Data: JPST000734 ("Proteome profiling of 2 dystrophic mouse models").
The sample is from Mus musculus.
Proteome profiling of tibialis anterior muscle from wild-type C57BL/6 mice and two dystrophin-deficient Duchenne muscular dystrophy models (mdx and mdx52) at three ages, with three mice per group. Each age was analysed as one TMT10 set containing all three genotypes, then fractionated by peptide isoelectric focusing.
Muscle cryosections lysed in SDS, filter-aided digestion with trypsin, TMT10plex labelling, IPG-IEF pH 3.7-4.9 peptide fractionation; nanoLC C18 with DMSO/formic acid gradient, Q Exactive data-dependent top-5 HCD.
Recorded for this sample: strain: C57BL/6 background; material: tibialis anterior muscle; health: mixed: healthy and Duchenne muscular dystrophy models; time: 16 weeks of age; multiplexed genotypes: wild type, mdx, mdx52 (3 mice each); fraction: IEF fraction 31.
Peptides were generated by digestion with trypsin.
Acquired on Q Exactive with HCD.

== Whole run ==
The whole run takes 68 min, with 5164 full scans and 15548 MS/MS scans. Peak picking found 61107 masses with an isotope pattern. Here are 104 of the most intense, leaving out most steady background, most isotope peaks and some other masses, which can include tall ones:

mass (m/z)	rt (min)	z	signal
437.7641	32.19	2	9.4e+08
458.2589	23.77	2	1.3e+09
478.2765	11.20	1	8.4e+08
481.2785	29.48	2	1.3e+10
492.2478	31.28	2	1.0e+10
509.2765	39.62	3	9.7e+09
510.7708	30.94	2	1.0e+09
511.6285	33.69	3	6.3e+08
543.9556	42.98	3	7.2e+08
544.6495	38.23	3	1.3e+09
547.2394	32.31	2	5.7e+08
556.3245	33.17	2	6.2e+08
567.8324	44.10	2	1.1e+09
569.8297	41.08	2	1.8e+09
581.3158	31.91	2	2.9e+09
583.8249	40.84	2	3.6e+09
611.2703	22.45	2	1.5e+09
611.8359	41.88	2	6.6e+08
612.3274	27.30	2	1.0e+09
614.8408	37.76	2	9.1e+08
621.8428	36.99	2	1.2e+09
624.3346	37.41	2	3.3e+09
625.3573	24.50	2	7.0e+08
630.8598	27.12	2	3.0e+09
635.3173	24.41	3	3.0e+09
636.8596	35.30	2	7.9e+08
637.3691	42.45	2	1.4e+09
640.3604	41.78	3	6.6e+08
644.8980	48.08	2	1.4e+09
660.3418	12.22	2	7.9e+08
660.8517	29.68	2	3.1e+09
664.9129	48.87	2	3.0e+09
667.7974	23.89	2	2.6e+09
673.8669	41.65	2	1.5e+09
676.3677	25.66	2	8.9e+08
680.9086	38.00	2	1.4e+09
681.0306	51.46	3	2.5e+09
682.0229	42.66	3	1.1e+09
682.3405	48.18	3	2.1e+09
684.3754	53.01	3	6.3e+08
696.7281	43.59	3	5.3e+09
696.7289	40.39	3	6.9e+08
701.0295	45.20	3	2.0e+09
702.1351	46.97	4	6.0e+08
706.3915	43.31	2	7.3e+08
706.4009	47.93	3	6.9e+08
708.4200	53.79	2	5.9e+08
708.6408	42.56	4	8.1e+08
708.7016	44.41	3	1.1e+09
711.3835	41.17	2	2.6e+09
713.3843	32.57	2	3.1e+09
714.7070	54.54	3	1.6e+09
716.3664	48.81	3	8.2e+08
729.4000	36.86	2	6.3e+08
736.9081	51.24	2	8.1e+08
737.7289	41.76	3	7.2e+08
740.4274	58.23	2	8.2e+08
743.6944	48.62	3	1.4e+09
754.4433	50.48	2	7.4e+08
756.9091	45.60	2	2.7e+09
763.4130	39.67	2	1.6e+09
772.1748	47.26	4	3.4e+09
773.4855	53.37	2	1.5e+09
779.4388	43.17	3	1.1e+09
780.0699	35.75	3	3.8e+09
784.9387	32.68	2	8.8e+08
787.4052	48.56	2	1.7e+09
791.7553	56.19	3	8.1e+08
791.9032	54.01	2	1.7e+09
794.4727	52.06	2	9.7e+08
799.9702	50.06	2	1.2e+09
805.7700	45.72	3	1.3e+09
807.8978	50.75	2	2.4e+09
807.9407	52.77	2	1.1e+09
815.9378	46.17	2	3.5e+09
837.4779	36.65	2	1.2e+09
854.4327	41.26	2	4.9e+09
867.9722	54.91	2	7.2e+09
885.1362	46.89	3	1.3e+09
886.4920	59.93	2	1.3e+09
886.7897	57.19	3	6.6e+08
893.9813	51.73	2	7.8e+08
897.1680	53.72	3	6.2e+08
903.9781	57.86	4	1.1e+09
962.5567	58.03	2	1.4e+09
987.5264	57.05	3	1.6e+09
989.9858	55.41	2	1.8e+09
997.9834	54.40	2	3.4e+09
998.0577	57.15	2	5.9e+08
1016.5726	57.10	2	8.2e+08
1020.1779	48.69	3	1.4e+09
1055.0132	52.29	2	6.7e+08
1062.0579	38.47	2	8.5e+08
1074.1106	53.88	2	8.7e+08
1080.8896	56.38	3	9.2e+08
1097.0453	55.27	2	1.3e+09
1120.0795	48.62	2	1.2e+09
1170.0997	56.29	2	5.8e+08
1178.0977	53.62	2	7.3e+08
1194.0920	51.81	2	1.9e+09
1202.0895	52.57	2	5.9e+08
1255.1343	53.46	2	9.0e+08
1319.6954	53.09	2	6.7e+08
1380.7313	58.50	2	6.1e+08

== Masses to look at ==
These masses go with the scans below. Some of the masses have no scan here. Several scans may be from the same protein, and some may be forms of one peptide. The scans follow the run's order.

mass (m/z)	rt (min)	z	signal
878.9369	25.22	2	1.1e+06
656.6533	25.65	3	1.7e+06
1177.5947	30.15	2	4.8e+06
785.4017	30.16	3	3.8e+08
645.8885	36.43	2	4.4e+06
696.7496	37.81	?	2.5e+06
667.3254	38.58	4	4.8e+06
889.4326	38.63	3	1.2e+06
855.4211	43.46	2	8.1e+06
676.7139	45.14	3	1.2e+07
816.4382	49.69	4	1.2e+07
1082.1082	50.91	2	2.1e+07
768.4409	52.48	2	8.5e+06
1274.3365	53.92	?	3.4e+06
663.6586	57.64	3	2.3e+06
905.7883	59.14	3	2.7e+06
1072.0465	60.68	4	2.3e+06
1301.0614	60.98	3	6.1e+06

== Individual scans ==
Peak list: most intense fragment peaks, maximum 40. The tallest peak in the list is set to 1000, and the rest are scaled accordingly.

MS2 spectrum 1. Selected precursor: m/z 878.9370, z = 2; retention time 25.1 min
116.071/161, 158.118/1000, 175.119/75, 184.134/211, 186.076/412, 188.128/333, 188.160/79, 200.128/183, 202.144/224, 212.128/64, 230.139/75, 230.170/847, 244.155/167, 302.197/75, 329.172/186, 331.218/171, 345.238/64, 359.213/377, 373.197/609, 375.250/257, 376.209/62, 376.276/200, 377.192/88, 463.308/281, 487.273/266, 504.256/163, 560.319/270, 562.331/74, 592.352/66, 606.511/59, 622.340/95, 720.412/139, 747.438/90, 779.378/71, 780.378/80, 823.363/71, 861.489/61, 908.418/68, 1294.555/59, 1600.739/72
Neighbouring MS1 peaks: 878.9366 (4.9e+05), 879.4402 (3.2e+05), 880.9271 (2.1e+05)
Identified fragments:
376.276	y1
463.308	y2
592.352	y3
720.412	y4
359.213	b1
487.273	b2
779.378	b4
908.418	b5
1294.555	b8
331.218	a1
622.340	a3
230.170	cleaved tag
Shortlist:
1) [TMT6plex]-EQYEEEQESK[TMT6plex] | 0.99
Protein: Myosin-2 (Myh2, G3UW82)

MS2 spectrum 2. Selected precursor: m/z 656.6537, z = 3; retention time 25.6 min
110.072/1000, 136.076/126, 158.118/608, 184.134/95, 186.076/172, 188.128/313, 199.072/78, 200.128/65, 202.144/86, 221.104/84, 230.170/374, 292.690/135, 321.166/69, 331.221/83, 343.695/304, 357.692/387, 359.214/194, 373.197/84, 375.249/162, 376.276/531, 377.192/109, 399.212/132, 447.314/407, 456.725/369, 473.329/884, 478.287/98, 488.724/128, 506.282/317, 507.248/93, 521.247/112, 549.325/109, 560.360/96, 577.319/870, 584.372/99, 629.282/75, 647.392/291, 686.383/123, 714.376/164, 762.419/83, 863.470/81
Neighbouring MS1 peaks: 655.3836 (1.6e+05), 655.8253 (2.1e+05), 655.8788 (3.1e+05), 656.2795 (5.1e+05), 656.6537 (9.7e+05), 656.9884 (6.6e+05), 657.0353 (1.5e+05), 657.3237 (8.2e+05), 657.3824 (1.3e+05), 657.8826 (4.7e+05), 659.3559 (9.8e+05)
Identified fragments:
376.276	y1
473.329	y2
560.360	y3
647.392	y4
762.419	y5
863.470	y6
359.214	b1
506.282	b2
577.319	b3
714.376	b4
357.692	b4²⁺
488.724	b6²⁺
373.197	y5-NH3²⁺
331.221	a1
478.287	a2
549.325	a3
686.383	a4
110.072	imm. H
230.170	cleaved tag
Shortlist:
1) [TMT6plex]-EFAHM[Oxidation]DETDSSPK[TMT6plex] | 0.99
Protein: Zinc phosphodiesterase ELAC protein 1 (Elac1, Q8VEB6)

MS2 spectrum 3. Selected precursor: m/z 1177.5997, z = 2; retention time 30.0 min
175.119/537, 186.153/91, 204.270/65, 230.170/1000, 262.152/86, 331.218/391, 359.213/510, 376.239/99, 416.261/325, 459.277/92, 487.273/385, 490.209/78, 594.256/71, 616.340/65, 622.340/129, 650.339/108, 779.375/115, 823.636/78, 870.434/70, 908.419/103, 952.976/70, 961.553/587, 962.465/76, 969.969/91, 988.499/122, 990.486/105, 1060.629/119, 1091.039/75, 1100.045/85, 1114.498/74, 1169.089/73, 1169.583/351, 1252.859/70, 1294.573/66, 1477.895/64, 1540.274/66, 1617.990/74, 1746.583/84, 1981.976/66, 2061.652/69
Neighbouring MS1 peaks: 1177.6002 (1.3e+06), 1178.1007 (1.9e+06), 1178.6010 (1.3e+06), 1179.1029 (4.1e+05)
Compared with scan 1, this peptide measures about 597.33 Da heavier. Recurring here: that scan's b1, b2, b4, b5 and b8. Moved by the same mass: scan 1's y2 to 1060.629 (y7 here).
Identified fragments:
175.119	y1
416.261	y3
616.340	y5
1060.629	y7
359.213	b1
487.273	b2
650.339	b3
779.375	b4
908.419	b5
1294.573	b8
969.969	b12²⁺
331.218	a1
459.277	a2
622.340	a3
1169.089	prec-NH3²⁺
230.170	cleaved tag
Shortlist:
1) [TMT6plex]-EQYEEEQESK[TMT6plex]AELQR | 0.99
Protein: Myosin-2 (Myh2, G3UW82)

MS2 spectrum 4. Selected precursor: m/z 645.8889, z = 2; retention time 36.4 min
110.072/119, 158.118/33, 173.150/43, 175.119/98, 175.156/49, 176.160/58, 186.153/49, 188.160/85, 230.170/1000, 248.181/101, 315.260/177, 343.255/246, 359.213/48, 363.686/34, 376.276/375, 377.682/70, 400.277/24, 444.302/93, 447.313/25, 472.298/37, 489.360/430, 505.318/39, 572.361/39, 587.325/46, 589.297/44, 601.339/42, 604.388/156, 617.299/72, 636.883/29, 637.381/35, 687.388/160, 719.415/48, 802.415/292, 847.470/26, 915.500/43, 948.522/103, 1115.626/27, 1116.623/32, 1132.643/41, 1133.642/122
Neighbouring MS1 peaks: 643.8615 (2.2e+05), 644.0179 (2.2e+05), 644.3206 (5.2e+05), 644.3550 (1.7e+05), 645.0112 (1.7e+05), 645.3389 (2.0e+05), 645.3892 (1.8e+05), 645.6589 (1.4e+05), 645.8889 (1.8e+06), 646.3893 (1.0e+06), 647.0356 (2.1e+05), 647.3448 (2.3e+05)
Identified fragments:
376.276	y1
489.360	y2
604.388	y3
719.415	y4
847.470	y5
948.522	y6
343.255	b1
444.302	b2
572.361	b3
687.388	b4
802.415	b5
915.500	b6
315.260	a1
636.883	prec-H2O²⁺
637.381	prec-NH3²⁺
230.170	cleaved tag
Shortlist:
1) [TMT6plex]-LTQDDIK[TMT6plex] | 0.99
Protein: tRNA (adenine(58)-N(1))-methyltransferase non-catalytic subunit TRM6 (Trmt6, Q8CE96)

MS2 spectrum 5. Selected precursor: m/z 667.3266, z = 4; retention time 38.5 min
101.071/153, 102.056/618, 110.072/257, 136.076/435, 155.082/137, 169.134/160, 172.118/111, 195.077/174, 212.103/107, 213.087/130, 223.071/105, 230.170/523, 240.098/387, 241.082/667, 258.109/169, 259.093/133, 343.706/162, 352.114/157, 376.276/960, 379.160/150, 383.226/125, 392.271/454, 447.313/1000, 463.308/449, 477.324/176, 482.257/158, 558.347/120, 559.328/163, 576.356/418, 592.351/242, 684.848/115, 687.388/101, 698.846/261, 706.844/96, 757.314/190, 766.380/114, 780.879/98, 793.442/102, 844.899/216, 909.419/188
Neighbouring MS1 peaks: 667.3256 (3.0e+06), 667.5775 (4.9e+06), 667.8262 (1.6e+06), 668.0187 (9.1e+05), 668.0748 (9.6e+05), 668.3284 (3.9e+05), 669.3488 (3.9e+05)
Relative to scan 1, this peptide measures about 909.42 Da heavier. The peaks in common include scan 1's y1, y2 and y3.
Identified fragments:
376.276	y1
463.308	y2
592.351	y3
482.257	b2
757.314	b4
379.160	b4²⁺
698.846	b9²⁺
844.899	b11²⁺
909.419	b12²⁺
101.071	imm. Q
102.056	imm. E
110.072	imm. H
136.076	imm. Y
230.170	cleaved tag
Shortlist:
1) [TMT6plex]-HDC[Carbamidomethyl]DLLREQYEEEQESK[TMT6plex] | 0.99
Protein: Myosin-2 (Myh2, G3UW82)

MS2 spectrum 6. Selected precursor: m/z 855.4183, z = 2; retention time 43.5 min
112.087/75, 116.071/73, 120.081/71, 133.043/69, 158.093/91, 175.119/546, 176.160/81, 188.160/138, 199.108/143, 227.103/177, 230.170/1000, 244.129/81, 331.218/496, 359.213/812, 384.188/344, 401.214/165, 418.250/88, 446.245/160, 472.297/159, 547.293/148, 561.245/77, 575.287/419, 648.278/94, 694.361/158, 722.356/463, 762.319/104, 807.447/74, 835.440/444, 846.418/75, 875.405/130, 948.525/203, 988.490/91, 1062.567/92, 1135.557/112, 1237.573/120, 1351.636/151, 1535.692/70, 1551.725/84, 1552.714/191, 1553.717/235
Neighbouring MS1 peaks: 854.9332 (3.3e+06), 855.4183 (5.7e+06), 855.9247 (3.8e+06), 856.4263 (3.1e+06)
Identified fragments:
175.119	y1
401.214	y3
561.245	y4
648.278	y5
762.319	y6
875.405	y7
988.490	y8
1135.557	y9
1351.636	y11
359.213	b1
446.245	b2
575.287	b3
722.356	b4
835.440	b5
948.525	b6
1062.567	b7
158.093	y1-NH3
384.188	y3-NH3
331.218	a1
418.250	a2
547.293	a3
694.361	a4
807.447	a5
846.418	prec-H2O²⁺
199.108	int PE-CO
227.103	int PE
112.087	imm. R-NH3
120.081	imm. F
133.043	imm. C(cam)
230.170	cleaved tag
Shortlist:
1) [TMT6plex]-ESEFLLNSC[Carbamidomethyl]PER | 0.90
Protein: IgG receptor FcRn large subunit p51 (Fcgrt, Q61559)

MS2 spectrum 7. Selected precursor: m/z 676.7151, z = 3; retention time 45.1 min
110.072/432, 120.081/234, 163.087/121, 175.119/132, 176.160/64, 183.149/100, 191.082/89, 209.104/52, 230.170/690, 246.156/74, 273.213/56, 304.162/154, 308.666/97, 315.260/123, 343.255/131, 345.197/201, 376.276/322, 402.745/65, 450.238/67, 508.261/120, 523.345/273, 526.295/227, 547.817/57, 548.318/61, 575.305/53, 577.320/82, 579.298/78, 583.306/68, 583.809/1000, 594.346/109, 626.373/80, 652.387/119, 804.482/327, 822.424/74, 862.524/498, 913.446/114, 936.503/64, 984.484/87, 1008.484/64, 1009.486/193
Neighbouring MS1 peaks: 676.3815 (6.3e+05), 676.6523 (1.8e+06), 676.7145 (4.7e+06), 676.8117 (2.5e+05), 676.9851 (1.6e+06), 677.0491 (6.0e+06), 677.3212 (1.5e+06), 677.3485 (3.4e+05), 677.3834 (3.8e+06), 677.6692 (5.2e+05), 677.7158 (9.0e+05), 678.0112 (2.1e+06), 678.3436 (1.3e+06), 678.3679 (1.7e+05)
Identified fragments:
376.276	y1
523.345	y2
652.387	y3
862.524	y5
345.197	b1
508.261	b2
579.298	b3
526.295	b5²⁺
583.809	b6²⁺
120.081	imm. F
230.170	cleaved tag
Shortlist:
1) [TMT6plex]-DYAK[TMT6plex]DDPLEFK[TMT6plex] | 0.99
Protein: Integrin alpha-V (Itgav, P43406)

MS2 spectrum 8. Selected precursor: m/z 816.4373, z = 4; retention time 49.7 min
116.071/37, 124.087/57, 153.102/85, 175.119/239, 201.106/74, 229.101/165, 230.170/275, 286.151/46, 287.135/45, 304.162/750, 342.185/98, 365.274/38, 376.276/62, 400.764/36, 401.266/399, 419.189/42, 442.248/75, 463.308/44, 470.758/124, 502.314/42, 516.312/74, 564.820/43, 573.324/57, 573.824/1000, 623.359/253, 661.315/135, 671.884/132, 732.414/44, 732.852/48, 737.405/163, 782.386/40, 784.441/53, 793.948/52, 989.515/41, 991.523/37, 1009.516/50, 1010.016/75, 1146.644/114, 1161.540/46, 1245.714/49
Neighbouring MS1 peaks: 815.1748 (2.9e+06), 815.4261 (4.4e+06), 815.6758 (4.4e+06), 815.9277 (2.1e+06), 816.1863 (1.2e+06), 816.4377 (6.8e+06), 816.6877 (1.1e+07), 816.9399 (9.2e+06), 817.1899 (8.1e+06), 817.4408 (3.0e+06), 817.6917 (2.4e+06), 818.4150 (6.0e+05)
Identified fragments:
175.119	y1
304.162	y2
419.189	y3
661.315	y5
732.852	y10²⁺
782.386	y11²⁺
1009.516	y15²⁺
401.266	b3²⁺
516.312	b5²⁺
1146.644	b6
573.824	b6²⁺
1245.714	b7
623.359	b7²⁺
671.884	b8²⁺
737.405	b9²⁺
793.948	b10²⁺
286.151	y2-H2O
287.135	y2-NH3
564.820	b6-H2O²⁺
201.106	int PM-CO
229.101	int PM
342.185	int PMI
230.170	cleaved tag
1010.016	y15²⁺ isotope
Shortlist:
1) [TMT6plex]-VK[TMT6plex]DTEDVPMILVGNK[TMT6plex]C[Carbamidomethyl]DLEDER | 0.99
Protein: Ras-related protein Rap-1A (Rap1a, P62835)

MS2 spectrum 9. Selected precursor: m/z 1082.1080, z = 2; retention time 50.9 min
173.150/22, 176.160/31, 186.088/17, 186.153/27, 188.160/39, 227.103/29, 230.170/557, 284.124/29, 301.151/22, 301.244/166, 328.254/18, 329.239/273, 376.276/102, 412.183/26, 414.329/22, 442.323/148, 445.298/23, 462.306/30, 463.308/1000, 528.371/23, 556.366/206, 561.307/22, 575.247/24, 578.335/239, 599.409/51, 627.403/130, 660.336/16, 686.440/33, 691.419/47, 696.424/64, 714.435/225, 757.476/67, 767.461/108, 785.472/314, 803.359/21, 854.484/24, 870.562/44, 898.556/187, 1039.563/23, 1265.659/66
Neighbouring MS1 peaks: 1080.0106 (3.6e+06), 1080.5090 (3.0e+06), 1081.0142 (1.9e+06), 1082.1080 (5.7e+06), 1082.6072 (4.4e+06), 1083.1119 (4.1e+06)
Identified fragments:
376.276	y1
463.308	y2
578.335	y3
691.419	y4
854.484	y5
1039.563	y7
1265.659	y9
329.239	b1
442.323	b2
556.366	b3
627.403	b4
714.435	b5
785.472	b6
898.556	b7
445.298	y2-H2O
561.307	y3-NH3
696.424	b5-H2O
767.461	b6-H2O
301.244	a1
414.329	a2
528.371	a3
599.409	a4
686.440	a5
757.476	a6
870.562	a7
186.088	int NA
227.103	int PE
284.124	int PEG
412.183	int PEGQ
575.247	int PEGQY
230.170	cleaved tag
Shortlist:
1) [TMT6plex]-VLNASAIPEGQYIDSK[TMT6plex] | 0.99
Protein: Myosin-2 (Myh2, G3UW82)

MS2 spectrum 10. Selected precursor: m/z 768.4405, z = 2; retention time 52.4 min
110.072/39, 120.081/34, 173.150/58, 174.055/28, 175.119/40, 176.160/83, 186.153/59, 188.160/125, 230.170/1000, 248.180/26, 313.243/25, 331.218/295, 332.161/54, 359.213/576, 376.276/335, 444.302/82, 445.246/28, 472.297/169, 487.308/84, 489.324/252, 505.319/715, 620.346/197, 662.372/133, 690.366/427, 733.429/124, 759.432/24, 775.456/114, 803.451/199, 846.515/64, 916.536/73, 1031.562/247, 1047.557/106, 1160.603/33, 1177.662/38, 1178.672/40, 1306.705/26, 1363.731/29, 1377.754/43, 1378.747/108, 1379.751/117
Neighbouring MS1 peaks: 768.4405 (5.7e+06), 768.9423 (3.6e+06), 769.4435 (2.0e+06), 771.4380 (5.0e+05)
Identified fragments:
376.276	y1
505.319	y2
846.515	y5
1177.662	y8
359.213	b1
472.297	b2
690.366	b4
1031.562	b7
1160.603	b8
487.308	y2-H2O
1047.557	y7-NH3
331.218	a1
444.302	a2
662.372	a4
759.432	prec-H2O²⁺
332.161	int LAM[Oxidation]
230.170	cleaved tag
1178.672	y8 isotope
Shortlist:
1) [TMT6plex]-ELAM[Oxidation]DLIEK[TMT6plex] | 0.25
2) [TMT6plex]-ELAM[Oxidation]LDIEK[TMT6plex] | 0.10
The order of two neighbouring residues is in doubt.
Protein: Zinc finger ZZ-type and EF-hand domain-containing protein 1 (Zzef1, Q5SSH7), if the peptide is right

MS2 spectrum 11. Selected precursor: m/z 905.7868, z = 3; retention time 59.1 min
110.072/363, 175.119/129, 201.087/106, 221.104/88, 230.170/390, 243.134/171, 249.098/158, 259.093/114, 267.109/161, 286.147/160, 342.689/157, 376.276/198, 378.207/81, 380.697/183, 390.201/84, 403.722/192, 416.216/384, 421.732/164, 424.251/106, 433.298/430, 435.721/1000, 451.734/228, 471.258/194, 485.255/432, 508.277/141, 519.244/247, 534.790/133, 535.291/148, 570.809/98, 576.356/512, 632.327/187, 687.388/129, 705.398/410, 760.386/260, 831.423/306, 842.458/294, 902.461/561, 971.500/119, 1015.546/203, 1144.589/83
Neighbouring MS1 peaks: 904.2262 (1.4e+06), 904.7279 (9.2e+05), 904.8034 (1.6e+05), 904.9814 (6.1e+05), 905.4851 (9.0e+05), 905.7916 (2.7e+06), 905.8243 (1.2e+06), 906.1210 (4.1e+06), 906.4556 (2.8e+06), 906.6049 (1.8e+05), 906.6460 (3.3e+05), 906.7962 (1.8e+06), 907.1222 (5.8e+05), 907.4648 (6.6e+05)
Identified fragments:
376.276	y1
433.298	y2
576.356	y3
705.398	y4
842.458	y5
421.732	y5²⁺
971.500	y6
390.201	b1
519.244	b2
632.327	b3
760.386	b4
831.423	b5
902.461	b6
1015.546	b7
1144.589	b8
687.388	y4-H2O
201.087	int EA
243.134	int EL
249.098	int EH-H2O
259.093	int EE
267.109	int EH
110.072	imm. H
230.170	cleaved tag
Shortlist:
1) [TMT6plex]-C[Carbamidomethyl]ELQAALEEAEASLEHEE[Methyl]GK[TMT6plex] | 0.45
2) [TMT6plex]-C[Carbamidomethyl]EIQAALEEAEASLEHEE[Methyl]GK[TMT6plex] | 0.45
The I/L forms fit the peaks equally well.
Protein: Myosin-2 (Myh2, G3UW82) (or a close relative)

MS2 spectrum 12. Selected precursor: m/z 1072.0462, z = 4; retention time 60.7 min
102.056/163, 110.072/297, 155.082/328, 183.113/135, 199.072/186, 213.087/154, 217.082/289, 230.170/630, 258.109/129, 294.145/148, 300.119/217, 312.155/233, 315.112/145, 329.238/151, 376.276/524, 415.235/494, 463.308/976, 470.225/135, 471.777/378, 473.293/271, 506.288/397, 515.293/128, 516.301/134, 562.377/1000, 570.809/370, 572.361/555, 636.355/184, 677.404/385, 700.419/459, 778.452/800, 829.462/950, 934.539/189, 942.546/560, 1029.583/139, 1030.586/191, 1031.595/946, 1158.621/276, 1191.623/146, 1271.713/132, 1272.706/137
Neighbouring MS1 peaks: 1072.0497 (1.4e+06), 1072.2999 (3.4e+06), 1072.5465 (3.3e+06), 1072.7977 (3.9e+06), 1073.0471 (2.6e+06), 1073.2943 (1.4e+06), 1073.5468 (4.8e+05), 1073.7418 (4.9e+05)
Identified fragments:
376.276	y1
463.308	y2
562.377	y3
677.404	y4
778.452	y5
934.539	y7
1031.595	y8
516.301	y8²⁺
1191.623	y9
329.238	b1
473.293	b3
572.361	b4
700.419	b5
829.462	b6
942.546	b7
1029.583	b8
1158.621	b9
1271.713	b10
155.082	int PG
199.072	int SE-H2O
217.082	int SE
258.109	int QE
315.112	int C[Carbamidomethyl]PG
470.225	int PGVTD
102.056	imm. E
110.072	imm. H
230.170	cleaved tag
1272.706	b10 isotope
Shortlist:
1) [TMT6plex]-VGSVQELSELSETVLETLHDAM[Oxidation]HETLC[Carbamidomethyl]PGVTDVSK[TMT6plex] | 0.98
Protein: Collagen alpha-3(VI) chain (Col6a3, E9PWQ3)

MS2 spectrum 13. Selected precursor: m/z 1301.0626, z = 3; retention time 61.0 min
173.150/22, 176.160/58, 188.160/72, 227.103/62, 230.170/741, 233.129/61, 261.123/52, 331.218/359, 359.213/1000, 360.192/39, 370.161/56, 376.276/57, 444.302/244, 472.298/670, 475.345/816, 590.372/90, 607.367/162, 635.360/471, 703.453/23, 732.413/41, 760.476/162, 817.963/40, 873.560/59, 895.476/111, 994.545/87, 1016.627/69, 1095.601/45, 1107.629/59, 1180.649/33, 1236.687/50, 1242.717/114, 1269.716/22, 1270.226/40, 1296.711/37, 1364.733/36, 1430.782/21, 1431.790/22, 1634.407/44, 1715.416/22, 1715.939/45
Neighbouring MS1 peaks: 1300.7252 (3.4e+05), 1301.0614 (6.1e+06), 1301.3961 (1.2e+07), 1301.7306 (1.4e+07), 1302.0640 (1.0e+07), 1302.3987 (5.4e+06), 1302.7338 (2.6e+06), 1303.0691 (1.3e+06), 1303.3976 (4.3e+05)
Identified fragments:
475.345	y2
590.372	y3
703.453	y4
760.476	y5
873.560	y6
1016.627	y7
1242.717	y9
1430.782	y11
359.213	b1
472.298	b2
635.360	b3
732.413	b4
895.476	b5
994.545	b6
1107.629	b7
1364.733	b9
331.218	a1
444.302	a2
607.367	a3
227.103	int PE
233.129	int YP-CO
261.123	int YP
360.192	int PYV
370.161	int PEE[Methyl]
230.170	cleaved tag
1431.790	y11 isotope
Shortlist:
1) [TMT6plex]-EIYPYVIQELRPTLNELGISTPEE[Methyl]LGLDK[TMT6plex]V | 0.70
2) [TMT6plex]-EIYPYVIQELRPTLNELGISTPE[Methyl]ELGLDK[TMT6plex]V | 0.15
The fragments leave the site open.
Protein: Cytochrome c oxidase subunit 5A, mitochondrial (Cox5a, P12787)

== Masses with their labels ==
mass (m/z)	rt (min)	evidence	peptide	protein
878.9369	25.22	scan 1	[TMT6plex]-EQYEEEQESK[TMT6plex]	Myh2
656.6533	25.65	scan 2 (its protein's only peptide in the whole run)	[TMT6plex]-EFAHM[Oxidation]DETDSSPK[TMT6plex]	Elac1 (rests on one peptide)
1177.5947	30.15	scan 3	[TMT6plex]-EQYEEEQESK[TMT6plex]AELQR	Myh2
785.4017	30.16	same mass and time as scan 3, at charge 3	[TMT6plex]-EQYEEEQESK[TMT6plex]AELQR	Myh2
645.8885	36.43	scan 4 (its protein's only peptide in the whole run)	[TMT6plex]-LTQDDIK[TMT6plex]	Trmt6 (rests on one peptide)
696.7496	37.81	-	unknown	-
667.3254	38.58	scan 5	[TMT6plex]-HDC[Carbamidomethyl]DLLREQYEEEQESK[TMT6plex]	Myh2
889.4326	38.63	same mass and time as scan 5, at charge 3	[TMT6plex]-HDC[Carbamidomethyl]DLLREQYEEEQESK[TMT6plex]	Myh2
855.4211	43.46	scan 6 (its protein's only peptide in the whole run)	[TMT6plex]-ESEFLLNSC[Carbamidomethyl]PER	Fcgrt (rests on one peptide)
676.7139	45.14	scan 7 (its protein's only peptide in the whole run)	[TMT6plex]-DYAK[TMT6plex]DDPLEFK[TMT6plex]	Itgav (rests on one peptide)
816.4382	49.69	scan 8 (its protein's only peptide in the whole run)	[TMT6plex]-VK[TMT6plex]DTEDVPMILVGNK[TMT6plex]C[Carbamidomethyl]DLEDER	Rap1a (rests on one peptide)
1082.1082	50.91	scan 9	[TMT6plex]-VLNASAIPEGQYIDSK[TMT6plex]	Myh2
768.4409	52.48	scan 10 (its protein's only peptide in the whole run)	[TMT6plex]-ELAM[Oxidation]DLIEK[TMT6plex] (only a guess)	Zzef1, if the peptide is right (rests on one peptide)
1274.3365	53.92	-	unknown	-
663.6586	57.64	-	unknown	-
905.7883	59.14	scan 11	[TMT6plex]-C[Carbamidomethyl]ELQAALEEAEASLEHEE[Methyl]GK[TMT6plex] (I or L uncertain)	Myh2 (or a close relative)
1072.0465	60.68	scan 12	[TMT6plex]-VGSVQELSELSETVLETLHDAM[Oxidation]HETLC[Carbamidomethyl]PGVTDVSK[TMT6plex]	Col6a3
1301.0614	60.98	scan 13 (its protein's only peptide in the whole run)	[TMT6plex]-EIYPYVIQELRPTLNELGISTPEE[Methyl]LGLDK[TMT6plex]V (site uncertain)	Cox5a (rests on one peptide)

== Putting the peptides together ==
- Scans 1, 3, 5, 9 and 11: 5 peptides of Myosin-2 (Myh2, G3UW82). These scans cover residues 731-746, 1345-1366 and 1545-1564 of its 1942 residues. 1 of the peptides could also come from a close relative.